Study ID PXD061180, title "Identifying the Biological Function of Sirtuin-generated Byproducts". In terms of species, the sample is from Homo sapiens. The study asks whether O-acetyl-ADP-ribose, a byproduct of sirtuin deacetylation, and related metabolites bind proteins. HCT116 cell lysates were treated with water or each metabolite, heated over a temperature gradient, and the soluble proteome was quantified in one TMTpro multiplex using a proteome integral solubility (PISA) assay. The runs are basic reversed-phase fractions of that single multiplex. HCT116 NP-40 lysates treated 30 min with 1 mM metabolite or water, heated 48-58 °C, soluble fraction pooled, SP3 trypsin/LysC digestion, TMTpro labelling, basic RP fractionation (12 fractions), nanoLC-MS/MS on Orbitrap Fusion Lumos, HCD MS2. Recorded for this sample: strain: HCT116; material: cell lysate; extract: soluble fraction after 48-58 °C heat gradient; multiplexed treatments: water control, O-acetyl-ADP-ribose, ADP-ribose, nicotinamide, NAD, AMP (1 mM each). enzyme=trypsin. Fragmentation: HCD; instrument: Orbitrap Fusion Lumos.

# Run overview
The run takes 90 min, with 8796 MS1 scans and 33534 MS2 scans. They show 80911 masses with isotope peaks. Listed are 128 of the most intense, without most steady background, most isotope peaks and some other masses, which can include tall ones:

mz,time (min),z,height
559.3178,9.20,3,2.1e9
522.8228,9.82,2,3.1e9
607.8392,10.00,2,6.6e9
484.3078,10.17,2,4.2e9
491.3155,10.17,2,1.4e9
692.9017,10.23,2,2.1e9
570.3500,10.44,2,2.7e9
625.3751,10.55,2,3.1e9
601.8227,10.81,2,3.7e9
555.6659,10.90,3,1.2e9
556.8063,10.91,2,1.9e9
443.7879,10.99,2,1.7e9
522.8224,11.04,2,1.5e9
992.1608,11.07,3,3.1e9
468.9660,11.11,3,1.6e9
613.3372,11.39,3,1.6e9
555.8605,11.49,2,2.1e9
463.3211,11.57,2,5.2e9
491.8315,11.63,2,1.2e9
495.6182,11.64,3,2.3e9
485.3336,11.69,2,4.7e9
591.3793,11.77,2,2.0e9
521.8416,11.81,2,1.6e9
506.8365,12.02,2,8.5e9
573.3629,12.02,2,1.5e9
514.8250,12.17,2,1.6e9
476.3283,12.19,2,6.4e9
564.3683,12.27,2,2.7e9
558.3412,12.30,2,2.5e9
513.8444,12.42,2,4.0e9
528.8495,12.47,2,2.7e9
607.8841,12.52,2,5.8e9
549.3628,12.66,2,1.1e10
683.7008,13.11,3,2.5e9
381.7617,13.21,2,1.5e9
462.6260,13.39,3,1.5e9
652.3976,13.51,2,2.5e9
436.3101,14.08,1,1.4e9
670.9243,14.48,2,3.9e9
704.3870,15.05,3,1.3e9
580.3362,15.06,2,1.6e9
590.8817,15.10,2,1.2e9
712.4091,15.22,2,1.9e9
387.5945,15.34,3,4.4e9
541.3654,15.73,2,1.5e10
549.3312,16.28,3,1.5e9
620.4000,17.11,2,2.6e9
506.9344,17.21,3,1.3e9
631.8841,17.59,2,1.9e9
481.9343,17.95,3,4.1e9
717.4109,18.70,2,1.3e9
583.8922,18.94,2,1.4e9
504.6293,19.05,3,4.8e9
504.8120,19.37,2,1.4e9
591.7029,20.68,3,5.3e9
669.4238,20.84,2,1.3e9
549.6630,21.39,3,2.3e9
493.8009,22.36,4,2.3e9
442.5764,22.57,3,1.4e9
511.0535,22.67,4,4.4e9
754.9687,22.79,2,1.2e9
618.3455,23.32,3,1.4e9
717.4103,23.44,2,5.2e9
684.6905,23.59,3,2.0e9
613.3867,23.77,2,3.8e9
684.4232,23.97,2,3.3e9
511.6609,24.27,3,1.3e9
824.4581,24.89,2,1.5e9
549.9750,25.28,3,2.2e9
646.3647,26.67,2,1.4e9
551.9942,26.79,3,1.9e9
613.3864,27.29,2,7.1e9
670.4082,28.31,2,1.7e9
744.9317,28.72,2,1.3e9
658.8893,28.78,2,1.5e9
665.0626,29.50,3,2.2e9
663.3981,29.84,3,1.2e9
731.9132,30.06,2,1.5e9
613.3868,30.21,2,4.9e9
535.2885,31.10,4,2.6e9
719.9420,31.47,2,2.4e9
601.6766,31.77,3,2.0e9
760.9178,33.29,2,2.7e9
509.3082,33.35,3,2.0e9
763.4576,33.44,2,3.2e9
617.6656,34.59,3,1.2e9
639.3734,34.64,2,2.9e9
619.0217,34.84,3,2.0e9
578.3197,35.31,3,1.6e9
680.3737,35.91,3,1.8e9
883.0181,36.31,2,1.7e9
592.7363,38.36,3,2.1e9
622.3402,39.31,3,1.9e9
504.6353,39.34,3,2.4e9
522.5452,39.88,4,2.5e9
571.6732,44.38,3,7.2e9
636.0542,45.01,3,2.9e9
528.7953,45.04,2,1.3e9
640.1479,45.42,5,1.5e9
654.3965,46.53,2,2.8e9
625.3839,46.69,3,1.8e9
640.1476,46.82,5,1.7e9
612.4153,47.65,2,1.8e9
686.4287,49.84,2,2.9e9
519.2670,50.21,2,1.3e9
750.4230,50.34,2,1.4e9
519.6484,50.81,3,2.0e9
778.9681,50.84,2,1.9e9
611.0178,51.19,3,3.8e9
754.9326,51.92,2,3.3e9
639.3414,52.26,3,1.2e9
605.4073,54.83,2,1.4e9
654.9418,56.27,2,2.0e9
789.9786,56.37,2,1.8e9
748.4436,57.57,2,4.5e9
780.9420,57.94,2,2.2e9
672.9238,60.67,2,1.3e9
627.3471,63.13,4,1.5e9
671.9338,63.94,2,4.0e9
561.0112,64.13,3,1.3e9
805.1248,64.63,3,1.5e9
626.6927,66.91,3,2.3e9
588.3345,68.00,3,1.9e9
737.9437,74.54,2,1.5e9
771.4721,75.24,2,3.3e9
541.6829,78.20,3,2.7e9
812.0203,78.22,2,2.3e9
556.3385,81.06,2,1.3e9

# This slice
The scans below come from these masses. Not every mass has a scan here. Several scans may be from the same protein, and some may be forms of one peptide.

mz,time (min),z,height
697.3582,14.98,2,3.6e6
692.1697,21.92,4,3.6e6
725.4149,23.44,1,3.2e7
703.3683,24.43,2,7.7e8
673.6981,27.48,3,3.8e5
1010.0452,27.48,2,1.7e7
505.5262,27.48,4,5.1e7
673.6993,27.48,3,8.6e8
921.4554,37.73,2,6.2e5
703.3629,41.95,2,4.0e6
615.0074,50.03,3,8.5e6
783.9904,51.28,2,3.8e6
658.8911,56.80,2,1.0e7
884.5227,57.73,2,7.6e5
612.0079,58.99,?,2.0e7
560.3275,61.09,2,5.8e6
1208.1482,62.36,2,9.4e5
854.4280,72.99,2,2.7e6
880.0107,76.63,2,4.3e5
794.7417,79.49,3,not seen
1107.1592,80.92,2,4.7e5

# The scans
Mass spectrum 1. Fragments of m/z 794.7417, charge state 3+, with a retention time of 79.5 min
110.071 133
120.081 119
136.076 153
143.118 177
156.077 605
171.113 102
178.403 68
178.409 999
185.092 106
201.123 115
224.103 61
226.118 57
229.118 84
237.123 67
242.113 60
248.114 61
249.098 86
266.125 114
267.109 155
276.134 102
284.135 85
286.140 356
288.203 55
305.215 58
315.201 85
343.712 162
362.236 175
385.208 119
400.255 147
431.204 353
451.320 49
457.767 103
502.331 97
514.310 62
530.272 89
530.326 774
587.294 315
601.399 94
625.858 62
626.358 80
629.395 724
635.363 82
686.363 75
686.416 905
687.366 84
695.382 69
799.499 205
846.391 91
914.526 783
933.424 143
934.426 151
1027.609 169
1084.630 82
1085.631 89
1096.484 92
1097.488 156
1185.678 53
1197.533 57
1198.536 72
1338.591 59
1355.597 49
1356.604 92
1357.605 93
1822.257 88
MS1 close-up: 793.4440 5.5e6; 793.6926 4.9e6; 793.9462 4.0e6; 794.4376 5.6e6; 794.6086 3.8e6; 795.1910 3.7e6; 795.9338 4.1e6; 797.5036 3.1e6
Peak identities: y1 +H 156.077 | y2 +Q 284.135 | y3 +F 431.204 | y4 +V 530.272 | y5 +G 587.294 | y6 +V 686.363 | y7 +C[Carbamidomethyl] 846.391 | y8 +S 933.424 | y9 +Y 1096.484 | y10 +T 1197.533 | y12 +GT 1355.597 | b1 +[TMTpro]-G 362.236 | b3 +PA 530.326 | b4 +V 629.395 | b5 +G 686.416 | b6 +I 799.499 | b7 +D 914.526 | b8 +L 1027.609 | b9 +G 1084.630 | b10 +T 1185.678 | y2-H2O 266.125 | y2-NH3 267.109 | a3 502.331 | a4 601.399 | internal-AV-CO 143.118 | internal-AV 171.113 | internal-ID-CO 201.123 | internal-ID 229.118 | internal-FQ 276.134 | internal-GID 286.140 | internal-VGID 385.208 | Imm-H 110.071 | Imm-F 120.081 | Imm-Y 136.076 | cleaved tag 305.215 | y8 isotope 934.426 | b9 isotope 1085.631 | y10 isotope 1198.536
Leading candidate: [TMTpro]-GPAVGIDLGTTYSC[Carbamidomethyl]VGVFQH
Conf.: firm, 99%
Alternative assignments: -
Source protein: Heat shock cognate 71 kDa protein (HSPA8, P11142)

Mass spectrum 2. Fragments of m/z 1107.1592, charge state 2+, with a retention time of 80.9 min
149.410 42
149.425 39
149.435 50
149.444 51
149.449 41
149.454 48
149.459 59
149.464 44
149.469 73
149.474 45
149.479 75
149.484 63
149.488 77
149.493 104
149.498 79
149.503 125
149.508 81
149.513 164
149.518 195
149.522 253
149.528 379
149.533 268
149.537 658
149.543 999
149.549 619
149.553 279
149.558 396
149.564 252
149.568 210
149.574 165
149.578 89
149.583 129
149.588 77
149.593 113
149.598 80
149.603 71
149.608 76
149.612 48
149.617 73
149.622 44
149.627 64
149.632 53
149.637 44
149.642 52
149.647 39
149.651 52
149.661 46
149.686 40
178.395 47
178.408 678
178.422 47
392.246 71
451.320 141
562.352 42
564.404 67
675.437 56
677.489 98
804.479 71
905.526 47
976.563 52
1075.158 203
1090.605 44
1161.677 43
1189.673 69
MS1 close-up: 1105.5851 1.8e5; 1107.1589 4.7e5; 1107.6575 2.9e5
Peak identities: y1 +K[TMTpro] 451.320 | y2 +I 564.404 | y3 +L 677.489 | b1 +[TMTpro]-S 392.246 | b3 +LG 562.352 | b4 +I 675.437 | b5 +E 804.479 | b6 +T 905.526 | b7 +A 976.563 | b9 +GG 1090.605 | b10 +V 1189.673 | a10 1161.677 | precursor-CH4SO++ 1075.158
Leading candidate: [TMTpro]-SLGIETAGGVM[Oxidation]TVLIK[TMTpro]
Conf.: good, 90%
Alternative assignments: -
Source protein: Heat shock cognate 71 kDa protein (HSPA8, P11142)

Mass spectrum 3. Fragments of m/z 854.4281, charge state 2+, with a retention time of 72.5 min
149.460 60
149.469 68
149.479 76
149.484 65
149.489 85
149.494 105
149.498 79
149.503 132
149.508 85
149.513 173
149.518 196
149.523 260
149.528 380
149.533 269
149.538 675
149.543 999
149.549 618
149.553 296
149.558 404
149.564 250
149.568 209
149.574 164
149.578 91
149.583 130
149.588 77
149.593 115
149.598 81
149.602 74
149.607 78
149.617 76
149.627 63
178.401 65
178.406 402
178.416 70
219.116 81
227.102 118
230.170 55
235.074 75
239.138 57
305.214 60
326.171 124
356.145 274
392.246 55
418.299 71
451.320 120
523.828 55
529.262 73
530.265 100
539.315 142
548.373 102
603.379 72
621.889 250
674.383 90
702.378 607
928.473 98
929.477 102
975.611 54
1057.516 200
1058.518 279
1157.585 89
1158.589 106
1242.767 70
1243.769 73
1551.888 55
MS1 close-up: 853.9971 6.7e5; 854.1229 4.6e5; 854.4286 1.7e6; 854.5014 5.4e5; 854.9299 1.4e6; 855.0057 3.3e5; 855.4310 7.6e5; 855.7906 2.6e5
Peak identities: b1 +[TMTpro]-S 392.246 | b2 +F 539.315 | b3 +Y 702.378 | b5 +PE 928.473 | b6 +E 1057.516 | a3 674.383 | cleaved tag 305.214 | b5 isotope 929.477
Leading candidate: [TMTpro]-SFYPEEVSSM[Oxidation]VL
Conf.: tentative, 60%
Alternative assignments: other (tentative, 40%)
Source protein: Heat shock cognate 71 kDa protein (HSPA8, P11142), if the peptide is right

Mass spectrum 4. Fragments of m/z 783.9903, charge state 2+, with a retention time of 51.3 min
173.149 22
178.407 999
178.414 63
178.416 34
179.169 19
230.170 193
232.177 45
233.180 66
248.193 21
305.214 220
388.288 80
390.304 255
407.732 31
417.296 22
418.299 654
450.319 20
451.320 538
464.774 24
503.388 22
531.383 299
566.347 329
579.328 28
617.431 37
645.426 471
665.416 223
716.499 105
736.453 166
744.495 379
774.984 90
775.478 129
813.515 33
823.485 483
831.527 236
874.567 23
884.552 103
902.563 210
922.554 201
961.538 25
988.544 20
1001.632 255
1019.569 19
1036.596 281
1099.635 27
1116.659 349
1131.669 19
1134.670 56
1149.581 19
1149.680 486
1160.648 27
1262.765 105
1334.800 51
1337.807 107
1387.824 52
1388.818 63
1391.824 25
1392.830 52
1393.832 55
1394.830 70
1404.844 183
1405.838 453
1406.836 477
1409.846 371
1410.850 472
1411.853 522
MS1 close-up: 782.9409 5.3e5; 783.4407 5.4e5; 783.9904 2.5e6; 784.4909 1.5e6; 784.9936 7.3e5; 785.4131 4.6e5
Peak identities: y1 +K[TMTpro] 451.320 | y2 +D 566.347 | y3 +V 665.416 | y4 +A 736.453 | y5 +S 823.485 | y6 +V 922.554 | y7 +N 1036.596 | y8 +L 1149.680 | b1 +[TMTpro]-I 418.299 | b2 +L 531.383 | b3 +N 645.426 | b4 +V 744.495 | b5 +S 831.527 | b6 +A 902.563 | b7 +V 1001.632 | b8 +D 1116.659 | y7-NH3 1019.569 | y8-H2O 1131.669 | b5-H2O 813.515 | b6-H2O 884.552 | b8-NH3 1099.635 | a1 390.304 | a2 503.388 | a3 617.431 | a4 716.499 | a6 874.567 | precursor-H2O++ 774.984 | precursor-NH3++ 775.478 | cleaved tag 305.214
Leading candidate: [TMTpro]-ILNVSAVDK[TMTpro]
Conf.: firm, 99%
Alternative assignments: -
Source protein: Heat shock cognate 71 kDa protein (HSPA8, P11142)

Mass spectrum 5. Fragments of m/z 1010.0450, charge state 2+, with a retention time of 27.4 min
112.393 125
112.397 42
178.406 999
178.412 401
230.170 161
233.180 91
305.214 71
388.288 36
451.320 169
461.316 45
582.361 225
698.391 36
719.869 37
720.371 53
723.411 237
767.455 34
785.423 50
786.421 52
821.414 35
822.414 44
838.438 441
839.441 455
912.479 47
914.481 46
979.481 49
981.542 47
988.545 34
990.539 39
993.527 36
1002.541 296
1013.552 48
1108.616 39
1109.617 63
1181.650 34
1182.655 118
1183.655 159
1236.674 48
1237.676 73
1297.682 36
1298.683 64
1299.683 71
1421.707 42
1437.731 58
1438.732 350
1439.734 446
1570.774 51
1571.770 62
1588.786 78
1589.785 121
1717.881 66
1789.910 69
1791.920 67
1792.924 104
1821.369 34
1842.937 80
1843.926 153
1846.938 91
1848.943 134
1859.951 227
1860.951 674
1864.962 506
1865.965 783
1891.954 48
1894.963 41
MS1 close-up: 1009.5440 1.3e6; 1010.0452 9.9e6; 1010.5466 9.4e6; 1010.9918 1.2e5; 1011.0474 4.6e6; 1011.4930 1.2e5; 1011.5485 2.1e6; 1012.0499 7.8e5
Peak identities: y1 +K[TMTpro] 451.320 | y2 +M 582.361 | y5 +QSD 912.479 | y8 +AVV 1181.650 | b1 +[TMTpro]-R 461.316 | b3 +FD 723.411 | b4 +D 838.438 | b10 1437.731 | y6-H2O 993.527 | b4-NH3 821.414 | b6-H2O 990.539 | cleaved tag 305.214 | b4 isotope 839.441
Leading candidate: [TMTpro]-RFDDAVVQSDMK[TMTpro]
Conf.: good, 90%
Alternative assignments: -
Source protein: Heat shock cognate 71 kDa protein (HSPA8, P11142)

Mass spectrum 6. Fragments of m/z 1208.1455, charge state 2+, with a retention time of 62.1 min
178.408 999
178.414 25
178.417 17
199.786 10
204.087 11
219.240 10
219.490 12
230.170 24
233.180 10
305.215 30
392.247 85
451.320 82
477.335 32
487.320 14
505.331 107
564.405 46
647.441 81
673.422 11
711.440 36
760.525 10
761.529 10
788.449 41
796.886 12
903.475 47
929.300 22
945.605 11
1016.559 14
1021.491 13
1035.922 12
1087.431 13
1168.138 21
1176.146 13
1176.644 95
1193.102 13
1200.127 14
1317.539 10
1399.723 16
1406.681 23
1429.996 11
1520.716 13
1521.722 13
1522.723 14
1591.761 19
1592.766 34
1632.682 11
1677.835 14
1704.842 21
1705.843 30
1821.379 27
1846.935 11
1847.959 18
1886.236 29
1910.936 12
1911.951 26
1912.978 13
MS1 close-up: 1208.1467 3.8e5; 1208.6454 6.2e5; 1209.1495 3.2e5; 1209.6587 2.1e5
Peak identities: y1 +K[TMTpro] 451.320 | y2 +L 564.405 | y3 +M[Oxidation] 711.440 | y9 1399.723 | b1 +[TMTpro]-S 392.247 | b2 +L 505.331 | b4 +PA 673.422 | b5 +D 788.449 | b6 +D 903.475 | b7 +L 1016.559 | b10 +C[Carbamidomethyl]TE 1406.681 | b11 +N 1520.716 | b12 +A 1591.761 | b13 +I 1704.842 | y3-CH4SO 647.441 | y4-CH4SO 760.525 | y6-CH4SO 945.605 | b2-H2O 487.320 | a2 477.335 | precursor-CH4SO++ 1176.146 | cleaved tag 305.215 | b11 isotope 1521.722 | b11 2nd isotope 1522.723 | b12 isotope 1592.766 | b13 isotope 1705.843
Leading candidate: [TMTpro]-SLPADDLC[Carbamidomethyl]TENAIM[Oxidation]LK[TMTpro]
Conf.: firm, 99%
Alternative assignments: -
Source protein: Cytoplasmic dynein 1 heavy chain 1 (DYNC1H1, Q14204)

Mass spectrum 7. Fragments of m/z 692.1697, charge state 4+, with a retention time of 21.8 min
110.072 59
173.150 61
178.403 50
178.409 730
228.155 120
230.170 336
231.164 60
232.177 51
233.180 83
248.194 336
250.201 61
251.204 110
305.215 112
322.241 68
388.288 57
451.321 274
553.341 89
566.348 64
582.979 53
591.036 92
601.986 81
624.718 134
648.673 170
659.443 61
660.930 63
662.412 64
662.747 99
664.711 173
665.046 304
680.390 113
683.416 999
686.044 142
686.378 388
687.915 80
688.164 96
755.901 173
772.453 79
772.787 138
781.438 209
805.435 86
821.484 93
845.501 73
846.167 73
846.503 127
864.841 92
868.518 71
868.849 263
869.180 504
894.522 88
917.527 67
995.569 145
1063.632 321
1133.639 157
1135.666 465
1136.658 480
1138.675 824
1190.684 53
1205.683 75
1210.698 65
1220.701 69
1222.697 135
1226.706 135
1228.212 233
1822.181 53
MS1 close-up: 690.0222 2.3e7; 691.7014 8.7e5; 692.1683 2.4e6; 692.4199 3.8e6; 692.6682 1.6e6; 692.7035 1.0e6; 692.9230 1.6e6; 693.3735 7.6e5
Peak identities: y1 +K[TMTpro] 451.321 | y2 +D 566.348 | y3 +N 680.390 | y4 +T 781.438 | y5 +I 894.522 | y6 +T 995.569 | b7+++ 553.341 | b8+++ +I 591.036 | b9+++ +T 624.718 | b10+++ +I 662.412 | b13+++ +TND 772.453 | precursor-NH3++++ 687.915 | cleaved tag 305.215 | b10+++ isotope 662.747 | precursor-NH3++++ isotope 688.164 | b13+++ isotope 772.787
Leading candidate: [TMTpro]-STGK[TMTpro]ENK[TMTpro]ITITNDK[TMTpro]
Conf.: good, 90%
Alternative assignments: -
Source protein: Heat shock cognate 71 kDa protein (HSPA8, P11142) (or a close relative)

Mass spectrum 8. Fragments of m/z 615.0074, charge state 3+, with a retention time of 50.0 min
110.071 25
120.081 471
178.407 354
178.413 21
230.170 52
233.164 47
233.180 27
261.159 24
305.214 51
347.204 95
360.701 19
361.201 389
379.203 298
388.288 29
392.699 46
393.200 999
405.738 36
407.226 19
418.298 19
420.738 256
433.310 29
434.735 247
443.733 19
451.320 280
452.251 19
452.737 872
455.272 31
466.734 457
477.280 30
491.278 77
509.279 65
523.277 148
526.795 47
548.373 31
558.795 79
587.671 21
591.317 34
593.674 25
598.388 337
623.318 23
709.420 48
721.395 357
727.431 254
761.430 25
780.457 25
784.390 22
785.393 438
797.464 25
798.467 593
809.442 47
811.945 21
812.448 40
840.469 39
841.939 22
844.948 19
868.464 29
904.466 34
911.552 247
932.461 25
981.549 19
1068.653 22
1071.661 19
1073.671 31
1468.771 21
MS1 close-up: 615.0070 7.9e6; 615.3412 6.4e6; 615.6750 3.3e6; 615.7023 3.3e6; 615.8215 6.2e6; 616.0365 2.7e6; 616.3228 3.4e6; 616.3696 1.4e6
Peak identities: y1 +K[TMTpro] 451.320 | y2 +F 598.388 | y3 +E 727.431 | y4 +A 798.467 | y5 +I 911.552 | b1 +[TMTpro]-M[Oxidation] 452.251 | b4 +VN[Ammonia-loss]H 785.393 | b4++ 393.200 | b5 +F 932.461 | b5++ 466.734 | b6++ +I 523.277 | b7++ +A 558.795 | b8++ +E 623.318 | y1-H2O 433.310 | y3-H2O 709.420 | y4-H2O 780.457 | b4-CH4SO 721.395 | b5-CH4SO 868.464 | b6-CH4SO 981.549 | a5 904.466 | precursor-CH4SO+++ 593.674 | internal-FI-CO 233.164 | internal-FI 261.159 | Imm-H 110.071 | Imm-F 120.081 | cleaved tag 305.214
Leading candidate: [TMTpro]-M[Oxidation]VN[Ammonia-loss]HFIAEFK[TMTpro]
Conf.: fair, 70%
Alternative assignments: other (speculative, 30%)
Source protein: Heat shock cognate 71 kDa protein (HSPA8, P11142), if the peptide is right

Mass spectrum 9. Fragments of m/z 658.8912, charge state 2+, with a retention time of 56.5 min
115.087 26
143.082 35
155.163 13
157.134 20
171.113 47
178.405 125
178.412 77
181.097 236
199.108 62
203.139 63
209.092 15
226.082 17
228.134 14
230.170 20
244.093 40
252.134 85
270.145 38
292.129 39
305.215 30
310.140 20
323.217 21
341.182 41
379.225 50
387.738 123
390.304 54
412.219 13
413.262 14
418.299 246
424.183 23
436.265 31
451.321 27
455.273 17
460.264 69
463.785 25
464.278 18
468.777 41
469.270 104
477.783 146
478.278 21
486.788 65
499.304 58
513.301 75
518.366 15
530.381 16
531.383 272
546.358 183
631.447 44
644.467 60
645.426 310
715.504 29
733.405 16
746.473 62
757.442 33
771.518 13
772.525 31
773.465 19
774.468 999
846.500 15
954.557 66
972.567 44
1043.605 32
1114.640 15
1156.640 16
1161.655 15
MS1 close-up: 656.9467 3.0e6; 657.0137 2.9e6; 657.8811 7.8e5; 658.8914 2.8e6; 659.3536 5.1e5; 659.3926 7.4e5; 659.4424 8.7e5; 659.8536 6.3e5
Peak identities: y2 +AI 203.139 | b1 +[TMTpro]-I 418.299 | b2 +I 531.383 | b3 +N 645.426 | b4 +E 774.468 | b6 +PT 972.567 | b7 +A 1043.605 | b8 +A 1114.640 | b4-NH3 757.442 | b6-H2O 954.557 | a1 390.304 | a4 746.473 | internal-AA-CO 115.087 | internal-AA 143.082 | internal-PT-CO 171.113 | internal-PT-H2O 181.097 | internal-PT 199.108 | internal-NE-H2O 226.082 | internal-IN 228.134 | internal-NE 244.093 | internal-PTA-H2O 252.134 | internal-PTA 270.145 | internal-PTAA 341.182 | internal-PTAAA 412.219 | cleaved tag 305.215
Leading candidate: [TMTpro]-IINEPTAAAI
Conf.: firm, 99%
Alternative assignments: -
Source protein: Heat shock cognate 71 kDa protein (HSPA8, P11142) (or a close relative)

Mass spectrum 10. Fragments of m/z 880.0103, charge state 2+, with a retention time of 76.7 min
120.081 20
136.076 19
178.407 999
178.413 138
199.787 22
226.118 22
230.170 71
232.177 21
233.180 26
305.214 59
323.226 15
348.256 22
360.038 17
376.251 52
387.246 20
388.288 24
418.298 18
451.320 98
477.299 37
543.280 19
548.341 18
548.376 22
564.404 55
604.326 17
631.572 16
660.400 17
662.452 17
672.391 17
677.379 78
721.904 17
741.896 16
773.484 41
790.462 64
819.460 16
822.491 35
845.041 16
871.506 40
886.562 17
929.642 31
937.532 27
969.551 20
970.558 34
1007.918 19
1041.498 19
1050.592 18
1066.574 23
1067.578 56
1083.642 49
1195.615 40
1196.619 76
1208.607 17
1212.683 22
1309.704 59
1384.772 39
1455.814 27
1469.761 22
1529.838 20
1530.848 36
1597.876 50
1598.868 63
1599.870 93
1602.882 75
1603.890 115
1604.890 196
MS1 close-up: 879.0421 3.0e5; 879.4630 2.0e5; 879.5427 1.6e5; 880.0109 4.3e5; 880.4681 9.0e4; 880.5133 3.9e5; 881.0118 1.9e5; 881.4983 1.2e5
Peak identities: y1 +K[TMTpro] 451.320 | y2 +L 564.404 | y4 +EE 822.491 | y5 +F 969.551 | b1 +[TMTpro]-A 376.251 | b2 +T 477.299 | b3 +A 548.341 | b4 +E 677.379 | b5 +L 790.462 | b6 +F 937.532 | b7 +E 1066.574 | b8 +E 1195.615 | a1 348.256 | Imm-F 120.081 | cleaved tag 305.214
Leading candidate: [TMTpro]-ATAELFEELK[TMTpro]
Conf.: firm, 99%
Alternative assignments: -
Source protein: DNA repair endonuclease XPF (ERCC4, Q92889)

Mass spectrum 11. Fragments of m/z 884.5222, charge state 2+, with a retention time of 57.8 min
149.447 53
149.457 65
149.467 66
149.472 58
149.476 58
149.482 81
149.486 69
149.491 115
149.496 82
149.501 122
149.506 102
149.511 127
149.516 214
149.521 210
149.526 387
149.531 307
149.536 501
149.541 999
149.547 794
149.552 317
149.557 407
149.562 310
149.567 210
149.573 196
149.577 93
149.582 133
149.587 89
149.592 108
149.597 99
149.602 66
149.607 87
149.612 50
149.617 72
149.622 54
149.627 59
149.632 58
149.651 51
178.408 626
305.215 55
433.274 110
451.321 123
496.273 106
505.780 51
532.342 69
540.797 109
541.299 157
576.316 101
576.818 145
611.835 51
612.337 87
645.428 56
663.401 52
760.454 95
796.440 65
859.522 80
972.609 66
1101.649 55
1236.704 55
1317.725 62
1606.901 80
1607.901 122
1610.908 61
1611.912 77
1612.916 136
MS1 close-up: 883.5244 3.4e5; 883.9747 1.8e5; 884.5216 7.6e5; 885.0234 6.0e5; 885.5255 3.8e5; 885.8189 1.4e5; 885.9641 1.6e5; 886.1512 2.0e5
Peak identities: y1 +K[TMTpro] 451.321 | y4 +ETD 796.440 | y8 1236.704 | b1 +[TMTpro]-Q 433.274 | b2 +V 532.342 | b3 +I 645.428 | b4 +D 760.454 | b5 +V 859.522 | b6 +L 972.609 | b7 +E 1101.649 | b9 +TD 1317.725 | cleaved tag 305.215
Leading candidate: [TMTpro]-QVIDVLETDK[TMTpro]
Conf.: good, 90%
Alternative assignments: -
Source protein: Nucleobindin-2 (NUCB2, P80303)

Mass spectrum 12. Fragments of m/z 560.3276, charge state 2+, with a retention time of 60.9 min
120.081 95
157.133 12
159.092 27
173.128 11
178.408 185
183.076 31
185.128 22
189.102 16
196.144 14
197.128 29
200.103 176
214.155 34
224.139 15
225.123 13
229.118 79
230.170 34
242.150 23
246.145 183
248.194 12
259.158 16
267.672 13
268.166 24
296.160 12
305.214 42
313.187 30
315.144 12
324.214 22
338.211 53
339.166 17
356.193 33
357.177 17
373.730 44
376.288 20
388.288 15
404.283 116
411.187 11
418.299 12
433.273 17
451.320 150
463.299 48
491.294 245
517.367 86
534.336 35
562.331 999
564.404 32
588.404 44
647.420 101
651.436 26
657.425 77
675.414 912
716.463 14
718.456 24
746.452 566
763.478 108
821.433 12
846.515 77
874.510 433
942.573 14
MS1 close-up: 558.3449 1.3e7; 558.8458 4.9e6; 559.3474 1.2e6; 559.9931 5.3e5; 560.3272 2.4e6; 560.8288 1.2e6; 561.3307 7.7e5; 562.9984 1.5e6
Peak identities: y2 +LN 246.145 | b1 +[TMTpro]-W 491.294 | b2 +A 562.331 | b3 +I 675.414 | b4 +A 746.452 | b5 +Q 874.510 | y2-NH3 229.118 | y3-H2O 356.193 | y3-NH3 357.177 | a1 463.299 | a2 534.336 | a3 647.420 | a4 718.456 | a5 846.515 | internal-AI-CO 157.133 | internal-AI 185.128 | internal-AQ 200.103 | internal-QL-CO 214.155 | internal-QL 242.150 | internal-IAQ 313.187 | Imm-W 159.092 | cleaved tag 305.214
Leading candidate: [TMTpro]-WAIAQLN
Conf.: good, 95%
Alternative assignments: -
Source protein: Cytoplasmic dynein 1 heavy chain 1 (DYNC1H1, Q14204)

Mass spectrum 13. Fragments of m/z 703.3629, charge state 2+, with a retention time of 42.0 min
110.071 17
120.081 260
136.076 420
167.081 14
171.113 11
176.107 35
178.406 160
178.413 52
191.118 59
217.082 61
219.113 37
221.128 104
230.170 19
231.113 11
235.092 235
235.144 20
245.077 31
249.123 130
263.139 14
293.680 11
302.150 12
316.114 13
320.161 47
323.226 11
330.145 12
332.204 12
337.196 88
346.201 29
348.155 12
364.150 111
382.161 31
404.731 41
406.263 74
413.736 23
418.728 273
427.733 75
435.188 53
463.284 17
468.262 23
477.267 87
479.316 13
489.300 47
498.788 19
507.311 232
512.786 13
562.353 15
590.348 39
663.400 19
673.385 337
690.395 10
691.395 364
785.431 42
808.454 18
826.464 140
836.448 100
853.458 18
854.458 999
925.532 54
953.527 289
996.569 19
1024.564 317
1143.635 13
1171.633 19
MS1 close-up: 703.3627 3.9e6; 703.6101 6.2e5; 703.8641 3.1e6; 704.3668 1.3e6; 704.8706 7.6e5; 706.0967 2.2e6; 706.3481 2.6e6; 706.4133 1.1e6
Peak identities: y2 +TD 235.092 | y3 +F 382.161 | b1 +[TMTpro]-T 406.263 | b2 +T 507.311 | b4 +PS 691.395 | b5 +Y 854.458 | b6 +V 953.527 | b7 +A 1024.564 | b8 +F 1171.633 | y2-H2O 217.082 | y3-H2O 364.150 | y4-H2O 435.188 | b2-H2O 489.300 | b4-H2O 673.385 | b5-H2O 836.448 | a2 479.316 | a4 663.400 | a5 826.464 | a6 925.532 | a7 996.569 | a8 1143.635 | internal-VA 171.113 | internal-AF-CO 191.118 | internal-AF 219.113 | internal-FT-CO 221.128 | internal-FT-H2O 231.113 | internal-YV-CO 235.144 | internal-FT 249.123 | internal-YV 263.139 | internal-AFT-H2O 302.150 | internal-AFT 320.161 | internal-PSY-H2O 330.145 | internal-PSY 348.155 | Imm-F 120.081 | Imm-Y 136.076
Leading candidate: [TMTpro]-TTPSYVAFTD
Conf.: firm, 99%
Alternative assignments: -
Source protein: Heat shock cognate 71 kDa protein (HSPA8, P11142) (or a close relative)

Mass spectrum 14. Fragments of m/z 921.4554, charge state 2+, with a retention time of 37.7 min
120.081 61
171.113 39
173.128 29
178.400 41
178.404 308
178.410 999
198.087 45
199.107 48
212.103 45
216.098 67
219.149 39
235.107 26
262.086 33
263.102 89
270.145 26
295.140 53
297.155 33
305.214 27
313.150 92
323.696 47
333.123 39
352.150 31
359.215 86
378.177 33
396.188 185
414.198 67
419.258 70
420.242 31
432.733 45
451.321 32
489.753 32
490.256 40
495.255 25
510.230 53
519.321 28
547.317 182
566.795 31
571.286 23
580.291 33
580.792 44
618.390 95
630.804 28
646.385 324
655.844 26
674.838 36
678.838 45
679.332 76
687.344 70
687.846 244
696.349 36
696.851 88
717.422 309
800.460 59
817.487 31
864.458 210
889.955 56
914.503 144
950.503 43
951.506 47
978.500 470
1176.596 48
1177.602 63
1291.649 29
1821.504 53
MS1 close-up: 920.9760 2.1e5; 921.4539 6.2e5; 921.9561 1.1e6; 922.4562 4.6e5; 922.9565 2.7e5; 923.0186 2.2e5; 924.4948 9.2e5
Peak identities: y3 +FDA 352.150 | b1 +[TMTpro]-N 419.258 | b2 +Q 547.317 | b3 +V 646.385 | b4 +A 717.422 | b5 +M[Oxidation] 864.458 | b6 +N 978.500 | b8 +PT 1176.596 | b5-CH4SO 800.460 | b6-CH4SO 914.503 | a2 519.321 | a3 618.390 | a6 950.503 | internal-NPT-H2O 295.140 | internal-NPT 313.150 | internal-AM[Oxidation]N 333.123 | internal-PTNT 414.198 | Imm-F 120.081 | cleaved tag 305.214 | a6 isotope 951.506 | b8 isotope 1177.602
Leading candidate: [TMTpro]-NQVAM[Oxidation]NPTNTVFDA
Conf.: firm, 99%
Alternative assignments: -
Source protein: Heat shock cognate 71 kDa protein (HSPA8, P11142)

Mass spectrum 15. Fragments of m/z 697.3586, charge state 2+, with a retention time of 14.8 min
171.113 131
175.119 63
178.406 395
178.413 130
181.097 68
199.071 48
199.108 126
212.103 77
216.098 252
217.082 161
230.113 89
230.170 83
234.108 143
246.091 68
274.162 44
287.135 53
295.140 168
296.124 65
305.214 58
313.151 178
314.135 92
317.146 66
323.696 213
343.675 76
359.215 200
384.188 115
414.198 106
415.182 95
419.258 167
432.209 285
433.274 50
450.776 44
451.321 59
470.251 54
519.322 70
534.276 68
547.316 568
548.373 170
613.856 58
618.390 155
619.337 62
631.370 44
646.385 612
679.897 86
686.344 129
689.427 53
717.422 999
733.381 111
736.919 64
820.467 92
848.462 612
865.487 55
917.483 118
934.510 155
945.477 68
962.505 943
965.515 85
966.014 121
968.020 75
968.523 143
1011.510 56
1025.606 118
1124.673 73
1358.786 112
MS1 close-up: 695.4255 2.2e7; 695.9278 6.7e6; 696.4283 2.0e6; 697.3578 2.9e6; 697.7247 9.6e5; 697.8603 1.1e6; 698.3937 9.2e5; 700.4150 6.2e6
Relative to scan 14, this peptide measures about 448.19 Da lighter. The peaks in common include scan 14's b1, b2, b3 and b4.
Peak identities: y2 +NT 234.108 | y4 +PT 432.209 | b1 +[TMTpro]-N 419.258 | b2 +Q 547.316 | b3 +V 646.385 | b4 +A 717.422 | b5 +M 848.462 | b6 +N 962.505 | y2-H2O 216.098 | y2-NH3 217.082 | y3-H2O 317.146 | y4-H2O 414.198 | y4-NH3 415.182 | b6-NH3 945.477 | a2 519.322 | a3 618.390 | a4 689.427 | a5 820.467 | a6 934.510 | internal-VA 171.113 | internal-PT-H2O 181.097 | internal-PT 199.108 | internal-NP 212.103 | internal-MN 246.091 | internal-NPT-H2O 295.140 | internal-NPT 313.151 | cleaved tag 305.214
Leading candidate: [TMTpro]-NQVAMNPTNT
Conf.: firm, 99%
Alternative assignments: -
Source protein: Heat shock cognate 71 kDa protein (HSPA8, P11142) (or a close relative)

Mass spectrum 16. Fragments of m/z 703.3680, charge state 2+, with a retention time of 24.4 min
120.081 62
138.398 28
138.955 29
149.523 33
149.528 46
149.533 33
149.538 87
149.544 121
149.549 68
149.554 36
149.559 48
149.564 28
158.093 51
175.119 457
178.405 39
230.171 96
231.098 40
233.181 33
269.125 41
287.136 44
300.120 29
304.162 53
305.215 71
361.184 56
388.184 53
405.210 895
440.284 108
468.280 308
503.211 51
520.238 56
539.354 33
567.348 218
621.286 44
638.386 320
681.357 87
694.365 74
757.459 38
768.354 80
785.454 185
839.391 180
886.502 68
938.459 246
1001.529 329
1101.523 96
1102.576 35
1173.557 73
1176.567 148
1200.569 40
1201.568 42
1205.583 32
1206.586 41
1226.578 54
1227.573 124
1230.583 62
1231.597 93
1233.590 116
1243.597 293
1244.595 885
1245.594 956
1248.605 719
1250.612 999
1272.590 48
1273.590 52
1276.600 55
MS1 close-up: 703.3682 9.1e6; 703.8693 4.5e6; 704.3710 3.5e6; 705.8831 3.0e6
Peak identities: y1 +R 175.119 | y2 +E 304.162 | y3 +T 405.210 | y4 +D 520.238 | y5 +T 621.286 | y6 +F 768.354 | y7 +A 839.391 | y8 +V 938.459 | b1 +[TMTpro]-Y 468.280 | b2 +V 567.348 | b3 +A 638.386 | b4 +F 785.454 | b5 +T 886.502 | b6 +D 1001.529 | b7 +T 1102.576 | y1-NH3 158.093 | y2-NH3 287.136 | y3-NH3 388.184 | y4-NH3 503.211 | a1 440.284 | a2 539.354 | a4 757.459 | precursor-H2O++ 694.365 | internal-TE 231.098 | Imm-F 120.081 | cleaved tag 305.215
Leading candidate: [TMTpro]-YVAFTDTER
Conf.: firm, 99%
Alternative assignments: -
Source protein: Heat shock cognate 71 kDa protein (HSPA8, P11142) (or a close relative)

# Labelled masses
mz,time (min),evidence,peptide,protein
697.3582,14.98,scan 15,[TMTpro]-NQVAMNPTNT,HSPA8 (or a close relative)
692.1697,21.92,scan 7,[TMTpro]-STGK[TMTpro]ENK[TMTpro]ITITNDK[TMTpro],HSPA8 (or a close relative)
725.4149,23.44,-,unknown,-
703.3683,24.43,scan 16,[TMTpro]-YVAFTDTER,HSPA8 (or a close relative)
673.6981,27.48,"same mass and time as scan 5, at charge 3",[TMTpro]-RFDDAVVQSDMK[TMTpro],HSPA8
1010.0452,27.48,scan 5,[TMTpro]-RFDDAVVQSDMK[TMTpro],HSPA8
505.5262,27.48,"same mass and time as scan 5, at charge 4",[TMTpro]-RFDDAVVQSDMK[TMTpro],HSPA8
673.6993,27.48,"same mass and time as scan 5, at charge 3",[TMTpro]-RFDDAVVQSDMK[TMTpro],HSPA8
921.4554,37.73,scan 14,[TMTpro]-NQVAM[Oxidation]NPTNTVFDA,HSPA8
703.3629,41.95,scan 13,[TMTpro]-TTPSYVAFTD,HSPA8 (or a close relative)
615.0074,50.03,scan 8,[TMTpro]-M[Oxidation]VN[Ammonia-loss]HFIAEFK[TMTpro] (uncertain),"HSPA8, if the peptide is right"
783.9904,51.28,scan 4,[TMTpro]-ILNVSAVDK[TMTpro],HSPA8
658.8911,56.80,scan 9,[TMTpro]-IINEPTAAAI,HSPA8 (or a close relative)
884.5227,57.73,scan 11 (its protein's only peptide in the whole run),[TMTpro]-QVIDVLETDK[TMTpro],NUCB2 (rests on one peptide)
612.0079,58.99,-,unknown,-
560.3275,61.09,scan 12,[TMTpro]-WAIAQLN,DYNC1H1
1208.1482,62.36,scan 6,[TMTpro]-SLPADDLC[Carbamidomethyl]TENAIM[Oxidation]LK[TMTpro],DYNC1H1
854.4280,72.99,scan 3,[TMTpro]-SFYPEEVSSM[Oxidation]VL (uncertain),"HSPA8, if the peptide is right"
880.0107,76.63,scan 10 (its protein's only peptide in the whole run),[TMTpro]-ATAELFEELK[TMTpro],ERCC4 (rests on one peptide)
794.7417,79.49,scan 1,[TMTpro]-GPAVGIDLGTTYSC[Carbamidomethyl]VGVFQH,HSPA8
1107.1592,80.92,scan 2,[TMTpro]-SLGIETAGGVM[Oxidation]TVLIK[TMTpro],HSPA8

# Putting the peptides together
- Scans 1, 2, 4, 5, 7, 9, 13, 14, 15 and 16: 10 peptides of Heat shock cognate 71 kDa protein (HSPA8, P11142). These scans cover residues 4-23, 37-49, 57-70, 77-88, 172-181, 400-415 and 485-507 of its 646 residues. 5 of the peptides could also come from a close relative. Scans 3 and 8 may belong here too.
- Scans 6 and 12: 2 peptides of Cytoplasmic dynein 1 heavy chain 1 (DYNC1H1, Q14204). These scans cover residues 3395-3401 and 3566-3581 of its 4646 residues.